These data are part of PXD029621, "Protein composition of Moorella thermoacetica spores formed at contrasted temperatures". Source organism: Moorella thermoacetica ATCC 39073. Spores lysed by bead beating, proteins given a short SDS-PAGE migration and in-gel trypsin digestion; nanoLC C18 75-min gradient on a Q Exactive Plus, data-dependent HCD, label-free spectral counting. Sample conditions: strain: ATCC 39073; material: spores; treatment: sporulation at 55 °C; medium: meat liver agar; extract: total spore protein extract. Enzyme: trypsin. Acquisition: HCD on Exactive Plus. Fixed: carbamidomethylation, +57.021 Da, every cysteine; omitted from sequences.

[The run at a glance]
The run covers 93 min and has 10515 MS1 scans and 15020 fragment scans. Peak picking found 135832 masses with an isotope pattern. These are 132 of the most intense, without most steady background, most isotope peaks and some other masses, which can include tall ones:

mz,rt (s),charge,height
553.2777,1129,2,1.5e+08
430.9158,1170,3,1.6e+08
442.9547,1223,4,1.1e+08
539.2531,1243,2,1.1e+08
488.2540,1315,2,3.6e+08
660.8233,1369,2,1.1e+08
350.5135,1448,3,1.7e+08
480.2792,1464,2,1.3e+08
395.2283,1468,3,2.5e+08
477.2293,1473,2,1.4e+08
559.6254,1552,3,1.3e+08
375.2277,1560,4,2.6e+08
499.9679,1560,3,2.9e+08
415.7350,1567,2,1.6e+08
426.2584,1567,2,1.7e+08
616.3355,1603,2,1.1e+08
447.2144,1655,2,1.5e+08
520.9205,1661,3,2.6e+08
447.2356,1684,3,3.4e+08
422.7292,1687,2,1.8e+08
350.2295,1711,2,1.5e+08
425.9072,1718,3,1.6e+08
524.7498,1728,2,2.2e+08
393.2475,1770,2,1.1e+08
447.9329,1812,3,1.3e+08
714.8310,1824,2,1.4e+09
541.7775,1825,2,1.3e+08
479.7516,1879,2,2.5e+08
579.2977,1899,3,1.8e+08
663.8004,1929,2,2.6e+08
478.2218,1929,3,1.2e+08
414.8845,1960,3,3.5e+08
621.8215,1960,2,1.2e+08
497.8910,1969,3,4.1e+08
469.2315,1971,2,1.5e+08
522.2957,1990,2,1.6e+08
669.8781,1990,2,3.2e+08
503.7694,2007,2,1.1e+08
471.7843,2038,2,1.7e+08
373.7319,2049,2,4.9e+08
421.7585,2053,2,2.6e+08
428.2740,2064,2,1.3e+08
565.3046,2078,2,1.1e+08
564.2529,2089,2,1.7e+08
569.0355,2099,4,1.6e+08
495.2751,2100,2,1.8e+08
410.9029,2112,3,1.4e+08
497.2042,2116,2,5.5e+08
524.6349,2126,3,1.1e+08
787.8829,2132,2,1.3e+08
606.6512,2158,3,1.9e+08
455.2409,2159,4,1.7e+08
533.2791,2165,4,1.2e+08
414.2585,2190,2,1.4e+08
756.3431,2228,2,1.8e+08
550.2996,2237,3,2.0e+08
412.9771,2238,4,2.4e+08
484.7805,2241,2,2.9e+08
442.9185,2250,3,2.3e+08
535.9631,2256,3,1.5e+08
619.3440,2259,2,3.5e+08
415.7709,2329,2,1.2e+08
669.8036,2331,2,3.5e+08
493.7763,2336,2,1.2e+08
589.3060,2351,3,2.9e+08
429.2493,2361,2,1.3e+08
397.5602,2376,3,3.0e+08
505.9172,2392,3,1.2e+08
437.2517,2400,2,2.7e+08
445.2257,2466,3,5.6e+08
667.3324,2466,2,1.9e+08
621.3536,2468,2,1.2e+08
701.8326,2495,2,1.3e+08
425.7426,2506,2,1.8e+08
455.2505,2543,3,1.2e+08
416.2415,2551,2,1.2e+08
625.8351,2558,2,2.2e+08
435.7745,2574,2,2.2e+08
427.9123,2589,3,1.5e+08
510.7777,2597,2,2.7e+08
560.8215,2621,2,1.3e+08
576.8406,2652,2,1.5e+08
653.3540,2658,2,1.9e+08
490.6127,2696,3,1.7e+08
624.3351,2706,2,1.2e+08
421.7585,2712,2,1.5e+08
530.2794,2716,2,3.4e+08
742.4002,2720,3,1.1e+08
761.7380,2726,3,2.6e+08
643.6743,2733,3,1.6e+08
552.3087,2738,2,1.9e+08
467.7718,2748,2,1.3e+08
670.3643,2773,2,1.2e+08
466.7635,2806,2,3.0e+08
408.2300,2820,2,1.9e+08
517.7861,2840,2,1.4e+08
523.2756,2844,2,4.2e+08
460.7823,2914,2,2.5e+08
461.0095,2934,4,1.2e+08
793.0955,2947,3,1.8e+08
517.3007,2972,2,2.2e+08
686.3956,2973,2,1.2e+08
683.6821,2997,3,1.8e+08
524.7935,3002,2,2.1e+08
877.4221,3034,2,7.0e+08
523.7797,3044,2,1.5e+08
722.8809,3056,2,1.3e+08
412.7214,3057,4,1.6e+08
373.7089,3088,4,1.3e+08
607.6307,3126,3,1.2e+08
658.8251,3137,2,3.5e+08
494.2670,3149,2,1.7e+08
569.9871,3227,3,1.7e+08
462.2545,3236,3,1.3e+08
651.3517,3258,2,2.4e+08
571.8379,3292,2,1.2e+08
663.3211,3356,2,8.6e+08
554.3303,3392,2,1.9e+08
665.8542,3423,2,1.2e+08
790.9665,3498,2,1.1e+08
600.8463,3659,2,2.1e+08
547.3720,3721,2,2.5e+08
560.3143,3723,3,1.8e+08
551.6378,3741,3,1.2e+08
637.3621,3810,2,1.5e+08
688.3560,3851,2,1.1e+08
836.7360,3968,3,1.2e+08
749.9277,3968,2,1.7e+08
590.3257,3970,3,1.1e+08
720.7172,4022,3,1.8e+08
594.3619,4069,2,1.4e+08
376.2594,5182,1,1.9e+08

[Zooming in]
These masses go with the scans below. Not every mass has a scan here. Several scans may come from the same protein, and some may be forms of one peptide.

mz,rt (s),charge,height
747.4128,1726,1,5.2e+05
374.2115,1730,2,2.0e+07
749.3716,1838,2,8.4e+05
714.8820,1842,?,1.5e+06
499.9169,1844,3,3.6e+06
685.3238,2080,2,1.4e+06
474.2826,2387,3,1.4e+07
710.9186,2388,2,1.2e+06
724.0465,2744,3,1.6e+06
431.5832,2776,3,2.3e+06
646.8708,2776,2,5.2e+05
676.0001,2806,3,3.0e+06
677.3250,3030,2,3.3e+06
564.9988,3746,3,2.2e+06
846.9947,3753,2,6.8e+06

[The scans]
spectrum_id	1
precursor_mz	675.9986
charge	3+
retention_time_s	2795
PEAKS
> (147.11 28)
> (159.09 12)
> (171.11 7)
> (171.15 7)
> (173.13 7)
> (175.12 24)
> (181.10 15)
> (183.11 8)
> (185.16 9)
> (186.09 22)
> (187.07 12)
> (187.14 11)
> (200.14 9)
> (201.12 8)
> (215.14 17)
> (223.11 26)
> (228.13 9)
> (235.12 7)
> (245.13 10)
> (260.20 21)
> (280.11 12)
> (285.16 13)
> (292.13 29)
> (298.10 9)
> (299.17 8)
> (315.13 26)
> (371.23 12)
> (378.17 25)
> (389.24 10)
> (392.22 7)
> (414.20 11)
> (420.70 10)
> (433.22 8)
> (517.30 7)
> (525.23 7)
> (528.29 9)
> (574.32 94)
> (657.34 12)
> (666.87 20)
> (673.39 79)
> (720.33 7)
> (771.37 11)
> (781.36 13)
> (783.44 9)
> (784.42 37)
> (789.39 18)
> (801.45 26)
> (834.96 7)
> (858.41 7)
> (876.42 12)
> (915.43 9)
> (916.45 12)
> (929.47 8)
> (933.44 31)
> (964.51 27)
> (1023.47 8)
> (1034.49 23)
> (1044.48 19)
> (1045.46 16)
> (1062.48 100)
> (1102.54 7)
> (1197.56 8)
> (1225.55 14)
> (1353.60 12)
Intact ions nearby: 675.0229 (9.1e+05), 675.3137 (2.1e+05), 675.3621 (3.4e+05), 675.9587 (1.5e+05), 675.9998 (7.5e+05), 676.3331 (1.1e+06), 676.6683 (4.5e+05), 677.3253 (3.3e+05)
Putative peptide: EFRLENSGEYQVGQEIK
Confidence: 0.99
Other contenders: none in contention
From: Large ribosomal subunit protein uL3 (rplC, Q2RFP7)
Interpreted peaks:
- y1, 147.11
- y2, 260.20
- y3, 389.24
- y4, 517.30
- y5, 574.32
- y6, 673.39
- y7, 801.45
- y8, 964.51
- b3, 433.22
- b6, 789.39
- b7, 876.42
- b8, 933.44
- b9, 1062.48
- b10, 1225.55
- b11, 1353.60
- y3-H2O, 371.23
- y7-H2O, 783.44
- y7-NH3, 784.42
- y7-H2O++, 392.22
- b4-H2O, 528.29
- b5-H2O, 657.34
- b6-H2O, 771.37
- b7-H2O, 858.41
- b8-H2O, 915.43
- b9-H2O, 1044.48
- b9-NH3, 1045.46
- a9, 1034.49
- a10, 1197.56
- int GQ, 186.09
- int GE, 187.07
- int QV-CO, 200.14
- int QV, 228.13
- int QVG, 285.16
- int YQ, 292.13
- int GQE, 315.13
- int VGQE, 414.20

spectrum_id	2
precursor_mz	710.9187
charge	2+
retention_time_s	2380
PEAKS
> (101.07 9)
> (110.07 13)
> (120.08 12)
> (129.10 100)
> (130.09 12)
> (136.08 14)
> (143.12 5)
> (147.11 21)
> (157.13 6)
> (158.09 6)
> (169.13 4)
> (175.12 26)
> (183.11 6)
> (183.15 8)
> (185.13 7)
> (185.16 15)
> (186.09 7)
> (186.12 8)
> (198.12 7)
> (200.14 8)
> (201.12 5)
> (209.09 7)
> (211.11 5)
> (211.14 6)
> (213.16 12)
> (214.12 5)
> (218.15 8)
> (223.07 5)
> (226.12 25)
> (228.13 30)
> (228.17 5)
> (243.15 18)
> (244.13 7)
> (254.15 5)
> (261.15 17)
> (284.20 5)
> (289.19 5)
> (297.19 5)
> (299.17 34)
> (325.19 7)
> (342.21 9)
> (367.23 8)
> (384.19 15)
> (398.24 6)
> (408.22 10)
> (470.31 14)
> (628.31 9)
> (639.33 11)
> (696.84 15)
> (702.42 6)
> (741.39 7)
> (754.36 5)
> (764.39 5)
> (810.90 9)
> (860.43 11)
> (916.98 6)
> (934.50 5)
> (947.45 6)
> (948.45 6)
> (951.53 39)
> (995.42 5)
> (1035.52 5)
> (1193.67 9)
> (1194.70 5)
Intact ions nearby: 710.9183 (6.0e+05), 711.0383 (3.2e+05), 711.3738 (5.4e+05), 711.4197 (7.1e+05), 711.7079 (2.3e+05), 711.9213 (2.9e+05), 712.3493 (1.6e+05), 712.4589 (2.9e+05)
Putative peptide: KVNKPLLGYFNK
Confidence: 0.99
Other contenders: none in contention
From: Large ribosomal subunit protein uL3 (rplC, Q2RFP7)
Interpreted peaks:
- y1, 147.11
- y2, 261.15
- y3, 408.22
- y5, 628.31
- y6, 741.39
- y8, 951.53
- y10, 1193.67
- b2, 228.17
- b3, 342.21
- b4, 470.31
- y1-H2O, 129.10
- y1-NH3, 130.09
- y2-H2O, 243.15
- y2-NH3, 244.13
- y8-NH3, 934.50
- b2-NH3, 211.14
- b3-NH3, 325.19
- int LLG, 284.20
- imm(F), 120.08
- imm(Y), 136.08

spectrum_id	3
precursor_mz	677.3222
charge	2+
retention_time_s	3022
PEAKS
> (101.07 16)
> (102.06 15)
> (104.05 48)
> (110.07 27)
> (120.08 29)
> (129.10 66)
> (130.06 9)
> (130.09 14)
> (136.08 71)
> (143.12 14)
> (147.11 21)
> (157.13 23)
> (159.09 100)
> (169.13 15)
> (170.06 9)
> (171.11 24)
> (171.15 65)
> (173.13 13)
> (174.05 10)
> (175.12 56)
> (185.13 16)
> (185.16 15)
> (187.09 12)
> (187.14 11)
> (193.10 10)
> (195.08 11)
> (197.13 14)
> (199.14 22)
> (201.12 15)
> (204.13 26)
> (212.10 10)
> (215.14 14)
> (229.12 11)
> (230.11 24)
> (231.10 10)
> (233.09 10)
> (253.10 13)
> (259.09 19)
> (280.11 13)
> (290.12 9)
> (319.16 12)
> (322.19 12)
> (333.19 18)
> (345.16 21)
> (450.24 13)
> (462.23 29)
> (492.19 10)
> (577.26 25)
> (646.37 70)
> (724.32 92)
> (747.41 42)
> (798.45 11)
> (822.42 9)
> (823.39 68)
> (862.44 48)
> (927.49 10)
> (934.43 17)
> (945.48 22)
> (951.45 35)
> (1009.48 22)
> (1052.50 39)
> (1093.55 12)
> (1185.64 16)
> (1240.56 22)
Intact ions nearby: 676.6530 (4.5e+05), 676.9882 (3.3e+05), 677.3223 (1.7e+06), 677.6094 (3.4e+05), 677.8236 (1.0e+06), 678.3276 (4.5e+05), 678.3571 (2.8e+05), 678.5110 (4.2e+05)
Putative peptide: IGMTQVFDETGR
Confidence: 0.90
Other contenders: none in contention
From: Large ribosomal subunit protein uL3 (rplC, Q2RFP7)
Interpreted peaks:
- y1, 175.12
- y3, 333.19
- y4, 462.23
- y5, 577.26
- y6, 724.32
- y7, 823.39
- y8, 951.45
- y9, 1052.50
- y11, 1240.56
- b2, 171.11
- y8-NH3, 934.43
- a2, 143.12
- int GMT, 290.12
- imm(Q), 101.07
- imm(E), 102.06
- imm(M), 104.05
- imm(F), 120.08

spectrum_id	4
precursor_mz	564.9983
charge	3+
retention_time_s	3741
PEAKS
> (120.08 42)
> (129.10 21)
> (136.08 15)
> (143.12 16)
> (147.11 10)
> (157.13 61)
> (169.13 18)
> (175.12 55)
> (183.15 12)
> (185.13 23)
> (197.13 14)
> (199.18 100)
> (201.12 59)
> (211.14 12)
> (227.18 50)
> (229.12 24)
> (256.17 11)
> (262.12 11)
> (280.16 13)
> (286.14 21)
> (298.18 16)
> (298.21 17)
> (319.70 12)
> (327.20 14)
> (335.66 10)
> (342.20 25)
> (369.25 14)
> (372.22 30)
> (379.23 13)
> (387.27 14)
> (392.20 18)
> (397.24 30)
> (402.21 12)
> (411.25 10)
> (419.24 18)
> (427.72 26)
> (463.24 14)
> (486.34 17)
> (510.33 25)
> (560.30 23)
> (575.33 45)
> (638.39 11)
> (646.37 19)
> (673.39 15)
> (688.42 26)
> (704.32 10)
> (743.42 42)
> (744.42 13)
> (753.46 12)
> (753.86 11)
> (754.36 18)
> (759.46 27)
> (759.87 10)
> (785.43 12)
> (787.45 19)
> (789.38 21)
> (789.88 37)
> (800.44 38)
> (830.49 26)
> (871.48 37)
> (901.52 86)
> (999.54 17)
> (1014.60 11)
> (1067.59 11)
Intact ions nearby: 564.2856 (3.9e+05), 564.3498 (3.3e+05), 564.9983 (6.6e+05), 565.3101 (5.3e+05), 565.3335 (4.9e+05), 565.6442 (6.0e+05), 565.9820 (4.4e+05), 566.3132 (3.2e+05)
Putative peptide: AIPVTVIQAGPCVVIR
Confidence: 0.99
Other contenders: none in contention
From: Large ribosomal subunit protein uL3 (rplC, Q2RFP7)
Interpreted peaks:
- y1, 175.12
- y3, 387.27
- y4, 486.34
- y5, 646.37
- y6, 743.42
- y6++, 372.22
- y7, 800.44
- y8, 871.48
- y9, 999.54
- b2, 185.13
- a2, 157.13
- int PVT-H2O, 280.16
- int PVT, 298.18
- int PVTV, 397.24
- int PVTVI, 510.33
- int PVTVIQ, 638.39

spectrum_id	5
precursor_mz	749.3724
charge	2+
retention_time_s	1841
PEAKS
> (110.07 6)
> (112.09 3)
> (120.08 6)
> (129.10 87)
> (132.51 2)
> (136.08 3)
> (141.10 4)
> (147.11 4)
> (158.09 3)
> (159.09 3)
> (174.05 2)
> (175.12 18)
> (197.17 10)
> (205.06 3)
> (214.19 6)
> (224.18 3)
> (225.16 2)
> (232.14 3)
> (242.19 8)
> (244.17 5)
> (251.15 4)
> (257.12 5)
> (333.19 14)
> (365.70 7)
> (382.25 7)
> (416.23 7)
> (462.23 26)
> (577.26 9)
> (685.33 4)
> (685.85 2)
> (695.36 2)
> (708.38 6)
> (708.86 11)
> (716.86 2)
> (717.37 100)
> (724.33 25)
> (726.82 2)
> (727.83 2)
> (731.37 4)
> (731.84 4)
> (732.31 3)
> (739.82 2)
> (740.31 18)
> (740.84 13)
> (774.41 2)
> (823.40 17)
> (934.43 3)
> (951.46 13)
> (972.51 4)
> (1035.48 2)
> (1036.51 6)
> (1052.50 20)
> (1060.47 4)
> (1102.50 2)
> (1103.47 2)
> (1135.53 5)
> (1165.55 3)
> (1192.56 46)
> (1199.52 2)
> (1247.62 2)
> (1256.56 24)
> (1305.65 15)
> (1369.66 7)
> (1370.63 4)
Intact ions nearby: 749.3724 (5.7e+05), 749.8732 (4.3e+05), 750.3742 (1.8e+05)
Compared with scan 3, this peptide measures about 144.10 Da heavier. Recurring here: that scan's y1, y3, y4, y5, y6, y7, y8 and y9.
Putative peptide: KIGM(+15.99)TQVFDETGR
Confidence: 0.99
Other contenders: none in contention
From: Large ribosomal subunit protein uL3 (rplC, Q2RFP7)
Interpreted peaks:
- y1, 175.12
- y2, 232.14
- y3, 333.19
- y4, 462.23
- y5, 577.26
- y6, 724.33
- y7, 823.40
- y8, 951.46
- y9, 1052.50
- y10, 1199.52
- y11, 1256.56
- y12, 1369.66
- y12++, 685.33
- b2, 242.19
- b7, 774.41
- b9, 1036.51
- b10, 1165.55
- y1-NH3, 158.09
- y8-NH3, 934.43
- y9-NH3, 1035.48
- y10-CH4SO, 1135.53
- y11-CH4SO, 1192.56
- y12-CH4SO, 1305.65
- b2-H2O, 224.18
- b2-NH3, 225.16
- b4-CH4SO, 382.25
- b9-CH4SO, 972.51
- a2, 214.19
- precursor-CH4SO++, 717.37
- imm(R-NH3), 112.09
- imm(F), 120.08

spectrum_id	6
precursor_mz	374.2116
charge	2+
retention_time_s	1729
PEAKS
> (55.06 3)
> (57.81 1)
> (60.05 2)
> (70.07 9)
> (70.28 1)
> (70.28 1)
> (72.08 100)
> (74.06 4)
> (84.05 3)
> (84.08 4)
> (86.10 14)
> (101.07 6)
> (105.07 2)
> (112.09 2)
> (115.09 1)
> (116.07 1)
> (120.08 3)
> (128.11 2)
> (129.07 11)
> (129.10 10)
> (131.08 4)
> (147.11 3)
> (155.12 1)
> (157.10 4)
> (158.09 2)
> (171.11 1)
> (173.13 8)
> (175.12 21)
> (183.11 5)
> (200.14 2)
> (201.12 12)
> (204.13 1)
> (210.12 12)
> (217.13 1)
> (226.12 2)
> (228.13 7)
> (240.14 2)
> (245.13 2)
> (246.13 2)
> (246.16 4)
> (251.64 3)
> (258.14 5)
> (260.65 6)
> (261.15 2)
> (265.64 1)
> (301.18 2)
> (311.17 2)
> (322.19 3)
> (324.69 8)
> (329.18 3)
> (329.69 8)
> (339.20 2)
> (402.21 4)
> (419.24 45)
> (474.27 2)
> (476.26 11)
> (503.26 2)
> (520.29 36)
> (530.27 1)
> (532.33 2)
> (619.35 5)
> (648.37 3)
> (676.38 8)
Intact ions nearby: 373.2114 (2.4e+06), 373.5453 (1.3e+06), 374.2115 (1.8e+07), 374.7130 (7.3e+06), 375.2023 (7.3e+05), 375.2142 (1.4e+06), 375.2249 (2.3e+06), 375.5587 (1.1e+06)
Putative peptide: AGVTPFR
Confidence: 0.99
Other contenders: none in contention
From: Large ribosomal subunit protein uL3 (rplC, Q2RFP7)
Interpreted peaks:
- y1, 175.12
- y2, 322.19
- y3, 419.24
- y4, 520.29
- y4++, 260.65
- y5, 619.35
- y6, 676.38
- b2, 129.07
- b3, 228.13
- b4, 329.18
- y1-NH3, 158.09
- y3-NH3, 402.21
- y4-NH3, 503.26
- y4-H2O++, 251.64
- y5-H2O++, 301.18
- y6-H2O++, 329.69
- b3-H2O, 210.12
- b4-H2O, 311.17
- a2, 101.07
- a3, 200.14
- int GV-CO, 129.10
- int GV, 157.10
- int VT-CO, 173.13
- int VT-H2O, 183.11
- int VT, 201.12
- int PF-CO, 217.13
- int GVT-H2O, 240.14
- int PF, 245.13
- int GVT, 258.14
- imm(P), 70.07
- imm(V), 72.08
- imm(T), 74.06
- imm(R-NH3), 112.09
- imm(F), 120.08

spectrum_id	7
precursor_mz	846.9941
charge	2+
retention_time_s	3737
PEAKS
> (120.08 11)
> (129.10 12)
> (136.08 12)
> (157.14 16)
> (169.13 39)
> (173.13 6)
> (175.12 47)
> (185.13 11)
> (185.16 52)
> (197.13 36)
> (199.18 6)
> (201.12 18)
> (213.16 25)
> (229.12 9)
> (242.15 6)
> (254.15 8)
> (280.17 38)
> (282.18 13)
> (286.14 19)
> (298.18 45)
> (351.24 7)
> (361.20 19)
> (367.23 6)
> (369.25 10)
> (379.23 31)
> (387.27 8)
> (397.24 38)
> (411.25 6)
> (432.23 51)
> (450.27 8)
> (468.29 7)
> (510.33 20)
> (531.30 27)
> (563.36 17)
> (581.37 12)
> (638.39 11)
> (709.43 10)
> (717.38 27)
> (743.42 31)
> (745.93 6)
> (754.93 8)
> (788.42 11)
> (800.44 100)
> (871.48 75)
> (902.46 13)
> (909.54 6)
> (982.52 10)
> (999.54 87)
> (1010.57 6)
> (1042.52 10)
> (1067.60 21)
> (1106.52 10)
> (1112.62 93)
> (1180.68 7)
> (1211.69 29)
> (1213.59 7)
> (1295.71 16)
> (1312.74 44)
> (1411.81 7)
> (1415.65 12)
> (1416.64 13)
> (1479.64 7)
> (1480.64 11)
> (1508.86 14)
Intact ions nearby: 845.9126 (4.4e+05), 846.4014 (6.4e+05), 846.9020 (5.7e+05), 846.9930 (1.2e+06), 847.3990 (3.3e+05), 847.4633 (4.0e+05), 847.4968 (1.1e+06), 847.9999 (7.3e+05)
Same neutral mass as scan 4, at another charge and at about the same time. Recurring here: that scan's b2, y1, y3, y6, y7, y8 and y9.
Putative peptide: AIPVTVIQAGPCVVIR
Confidence: 0.99
Other contenders: none in contention
From: Large ribosomal subunit protein uL3 (rplC, Q2RFP7)
Interpreted peaks:
- y1, 175.12
- y3, 387.27
- y6, 743.42
- y7, 800.44
- y8, 871.48
- y9, 999.54
- y10, 1112.62
- y11, 1211.69
- y12, 1312.74
- y13, 1411.81
- y14, 1508.86
- y14++, 754.93
- b2, 185.13
- b3, 282.18
- b6, 581.37
- y9-NH3, 982.52
- y12-NH3, 1295.71
- y14-H2O++, 745.93
- b6-H2O, 563.36
- a2, 157.14
- int PV-CO, 169.13
- int PV, 197.13
- int VT, 201.12
- int IQ, 242.15
- int PVT-H2O, 280.17
- int PVT, 298.18
- int PVTV, 397.24
- int PVTVI, 510.33
- int PVTVIQ, 638.39
Likely interfering peptide: IVSDGNGM(+15.99)NAWVAWR, 2+, precursor 846.40. Ions: b2 213.16, y2 361.20, y3 432.23, y4 531.30, y5 717.38, y6 788.42, y7 902.46, y9 1106.52, y13 1479.64

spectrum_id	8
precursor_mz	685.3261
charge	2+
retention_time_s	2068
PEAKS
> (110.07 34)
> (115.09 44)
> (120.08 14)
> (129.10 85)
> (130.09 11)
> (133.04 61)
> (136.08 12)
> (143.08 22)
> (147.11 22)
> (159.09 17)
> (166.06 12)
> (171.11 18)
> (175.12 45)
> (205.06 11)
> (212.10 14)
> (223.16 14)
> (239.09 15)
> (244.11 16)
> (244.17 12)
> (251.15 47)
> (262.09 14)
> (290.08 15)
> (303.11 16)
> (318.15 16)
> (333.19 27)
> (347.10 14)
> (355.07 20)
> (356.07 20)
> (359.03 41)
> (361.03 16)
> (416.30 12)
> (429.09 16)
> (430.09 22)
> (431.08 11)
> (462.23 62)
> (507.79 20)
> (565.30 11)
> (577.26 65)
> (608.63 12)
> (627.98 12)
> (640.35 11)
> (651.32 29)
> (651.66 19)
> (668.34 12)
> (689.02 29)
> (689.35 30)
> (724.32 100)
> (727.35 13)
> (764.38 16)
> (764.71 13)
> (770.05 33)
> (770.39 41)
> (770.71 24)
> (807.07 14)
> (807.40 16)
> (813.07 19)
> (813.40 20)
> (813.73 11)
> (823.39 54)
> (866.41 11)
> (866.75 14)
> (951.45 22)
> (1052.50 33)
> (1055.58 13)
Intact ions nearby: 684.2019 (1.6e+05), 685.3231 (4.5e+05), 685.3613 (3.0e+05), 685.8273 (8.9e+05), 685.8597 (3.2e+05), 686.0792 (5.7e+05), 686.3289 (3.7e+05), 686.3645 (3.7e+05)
Against scan 3, the neutral mass is about 16.01 Da heavier. The peaks in common include scan 3's y1, y3, y4, y5, y6, y7, y8 and y9.
Putative peptide: IGM(+15.99)TQVFDETGR
Confidence: 0.99
Other contenders: none in contention
From: Large ribosomal subunit protein uL3 (rplC, Q2RFP7)
Interpreted peaks:
- y1, 175.12
- y3, 333.19
- y4, 462.23
- y5, 577.26
- y6, 724.32
- y7, 823.39
- y8, 951.45
- y9, 1052.50
- b2, 171.11
- b3, 318.15
- imm(F), 120.08

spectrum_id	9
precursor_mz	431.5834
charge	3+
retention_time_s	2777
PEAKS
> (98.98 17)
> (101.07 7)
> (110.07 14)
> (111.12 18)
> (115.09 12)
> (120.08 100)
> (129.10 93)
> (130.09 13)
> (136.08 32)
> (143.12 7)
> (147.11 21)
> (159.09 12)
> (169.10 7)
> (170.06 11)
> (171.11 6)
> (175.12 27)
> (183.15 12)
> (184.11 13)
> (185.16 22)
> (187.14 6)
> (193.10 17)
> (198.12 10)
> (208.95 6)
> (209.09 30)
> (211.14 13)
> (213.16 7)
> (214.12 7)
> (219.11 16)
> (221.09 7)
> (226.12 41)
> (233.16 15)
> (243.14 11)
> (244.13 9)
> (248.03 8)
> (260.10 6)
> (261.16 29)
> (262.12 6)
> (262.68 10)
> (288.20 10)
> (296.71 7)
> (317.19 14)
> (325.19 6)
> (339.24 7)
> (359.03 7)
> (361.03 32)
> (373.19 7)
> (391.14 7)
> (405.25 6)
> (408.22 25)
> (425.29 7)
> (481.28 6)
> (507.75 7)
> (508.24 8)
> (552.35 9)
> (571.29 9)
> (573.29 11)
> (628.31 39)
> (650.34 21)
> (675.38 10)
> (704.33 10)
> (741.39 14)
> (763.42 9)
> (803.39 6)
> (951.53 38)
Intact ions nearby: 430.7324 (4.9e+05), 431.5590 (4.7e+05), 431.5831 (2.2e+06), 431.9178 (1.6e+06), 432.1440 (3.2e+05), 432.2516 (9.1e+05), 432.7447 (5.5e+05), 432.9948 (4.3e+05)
Relative to scan 2, this peptide measures about 128.09 Da lighter. The peaks in common include that scan's y1, y2, y3, y5, y6 and y8. Shifted by that mass: scan 2's b3 to 214.12 (b2 here).
Putative peptide: VNKPLLGYFNK
Confidence: 0.99
Other contenders: none in contention
From: Large ribosomal subunit protein uL3 (rplC, Q2RFP7)
Interpreted peaks:
- y1, 147.11
- y2, 261.16
- y3, 408.22
- y4, 571.29
- y5, 628.31
- y6, 741.39
- y8, 951.53
- b2, 214.12
- b5, 552.35
- y1-H2O, 129.10
- y1-NH3, 130.09
- y2-H2O, 243.14
- y2-NH3, 244.13
- b3-NH3, 325.19
- int KPL, 339.24
- imm(F), 120.08
- imm(Y), 136.08

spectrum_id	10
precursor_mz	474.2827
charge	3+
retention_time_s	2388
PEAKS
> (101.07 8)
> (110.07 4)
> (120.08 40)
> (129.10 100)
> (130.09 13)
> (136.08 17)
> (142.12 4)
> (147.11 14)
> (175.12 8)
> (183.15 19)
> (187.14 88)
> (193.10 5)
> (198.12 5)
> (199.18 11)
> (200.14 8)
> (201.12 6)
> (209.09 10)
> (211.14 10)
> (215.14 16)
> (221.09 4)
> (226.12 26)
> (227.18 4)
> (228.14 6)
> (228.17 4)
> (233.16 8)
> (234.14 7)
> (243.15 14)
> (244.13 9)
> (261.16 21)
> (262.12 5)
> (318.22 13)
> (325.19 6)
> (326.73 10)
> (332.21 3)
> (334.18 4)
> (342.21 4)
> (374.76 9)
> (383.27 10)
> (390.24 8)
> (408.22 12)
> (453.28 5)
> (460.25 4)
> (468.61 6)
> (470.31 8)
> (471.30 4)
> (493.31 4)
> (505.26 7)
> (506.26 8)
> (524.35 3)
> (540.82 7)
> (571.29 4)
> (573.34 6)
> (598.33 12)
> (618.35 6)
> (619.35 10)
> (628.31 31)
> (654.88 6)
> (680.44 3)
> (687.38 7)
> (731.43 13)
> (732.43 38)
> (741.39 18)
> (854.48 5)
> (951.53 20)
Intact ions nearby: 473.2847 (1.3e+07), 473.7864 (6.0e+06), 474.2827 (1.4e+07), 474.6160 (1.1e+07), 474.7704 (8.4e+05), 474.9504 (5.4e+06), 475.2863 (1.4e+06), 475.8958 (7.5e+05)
Same neutral mass as scan 2, at another charge and at about the same time. Shared peaks include scan 2's b3, b4, y1, y2, y3, y5, y6 and y8.
Putative peptide: KVNKPLLGYFNK
Confidence: 0.99
Other contenders: none in contention
From: Large ribosomal subunit protein uL3 (rplC, Q2RFP7)
Interpreted peaks:
- y1, 147.11
- y2, 261.16
- y3, 408.22
- y4, 571.29
- y5, 628.31
- y6, 741.39
- y7, 854.48
- y8, 951.53
- b2, 228.17
- b3, 342.21
- b4, 470.31
- b6, 680.44
- y1-H2O, 129.10
- y1-NH3, 130.09
- y2-H2O, 243.15
- y2-NH3, 244.13
- b2-NH3, 211.14
- b3-NH3, 325.19
- b4-NH3, 453.28
- b6-NH3++, 332.21
- precursor-NH3+++, 468.61
- int LGY, 334.18
- imm(F), 120.08
- imm(Y), 136.08

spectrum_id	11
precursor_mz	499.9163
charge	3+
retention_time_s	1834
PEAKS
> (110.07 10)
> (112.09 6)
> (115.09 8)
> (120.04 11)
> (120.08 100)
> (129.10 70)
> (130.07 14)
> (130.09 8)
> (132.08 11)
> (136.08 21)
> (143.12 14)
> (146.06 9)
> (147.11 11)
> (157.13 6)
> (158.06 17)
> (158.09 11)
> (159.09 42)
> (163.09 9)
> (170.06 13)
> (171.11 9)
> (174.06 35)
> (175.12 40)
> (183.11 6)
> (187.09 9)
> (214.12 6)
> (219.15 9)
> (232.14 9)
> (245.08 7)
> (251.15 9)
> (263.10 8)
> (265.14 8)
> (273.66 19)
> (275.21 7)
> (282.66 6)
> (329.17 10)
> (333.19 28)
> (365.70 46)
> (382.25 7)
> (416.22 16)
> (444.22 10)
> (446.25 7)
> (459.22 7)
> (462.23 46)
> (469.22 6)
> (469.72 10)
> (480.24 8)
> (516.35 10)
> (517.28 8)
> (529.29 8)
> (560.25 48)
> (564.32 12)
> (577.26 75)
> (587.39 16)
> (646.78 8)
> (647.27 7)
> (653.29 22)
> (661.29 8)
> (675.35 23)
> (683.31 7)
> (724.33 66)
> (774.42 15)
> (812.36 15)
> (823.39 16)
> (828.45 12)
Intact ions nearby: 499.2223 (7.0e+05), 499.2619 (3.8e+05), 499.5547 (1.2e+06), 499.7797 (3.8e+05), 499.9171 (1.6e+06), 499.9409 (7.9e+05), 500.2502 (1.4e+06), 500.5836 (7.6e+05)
The same neutral mass as scan 5, in a different charge state and at about the same time. Recurring here: scan 5's b7, y1, y2, y3, y4, y5, y6 and y7.
Putative peptide: KIGM(+15.99)TQVFDETGR
Confidence: 0.99
Other contenders: none in contention
From: Large ribosomal subunit protein uL3 (rplC, Q2RFP7)
Interpreted peaks:
- y1, 175.12
- y2, 232.14
- y3, 333.19
- y4, 462.23
- y5, 577.26
- y6, 724.33
- y7, 823.39
- b4, 446.25
- b6, 675.35
- b7, 774.42
- y1-NH3, 158.09
- y4-H2O, 444.22
- b4-CH4SO, 382.25
- b5-H2O, 529.29
- b5-H2O++, 265.14
- b6-H2O++, 329.17
- int IG-CO, 143.12
- int IG, 171.11
- int DE, 245.08
- int FD, 263.10
- imm(R-NH3), 112.09
- imm(F), 120.08

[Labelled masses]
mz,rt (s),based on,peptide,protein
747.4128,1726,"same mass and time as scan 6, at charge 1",AGVTPFR,rplC
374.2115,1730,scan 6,AGVTPFR,rplC
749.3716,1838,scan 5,KIGM(+15.99)TQVFDETGR,rplC
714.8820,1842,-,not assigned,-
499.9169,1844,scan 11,KIGM(+15.99)TQVFDETGR,rplC
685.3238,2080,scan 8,IGM(+15.99)TQVFDETGR,rplC
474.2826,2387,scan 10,KVNKPLLGYFNK,rplC
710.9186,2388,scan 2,KVNKPLLGYFNK,rplC
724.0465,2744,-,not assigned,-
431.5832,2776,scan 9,VNKPLLGYFNK,rplC
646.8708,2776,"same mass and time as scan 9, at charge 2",VNKPLLGYFNK,rplC
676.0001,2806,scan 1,EFRLENSGEYQVGQEIK,rplC
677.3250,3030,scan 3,IGMTQVFDETGR,rplC
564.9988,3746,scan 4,AIPVTVIQAGPCVVIR,rplC
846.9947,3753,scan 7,AIPVTVIQAGPCVVIR,rplC

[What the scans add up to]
- Scans 1, 2, 3, 4, 5, 6, 7, 8, 9, 10 and 11: 7 peptides of Large ribosomal subunit protein uL3 (rplC, Q2RFP7). These scans cover residues 9-37, 60-78 and 82-98 of its 209 residues.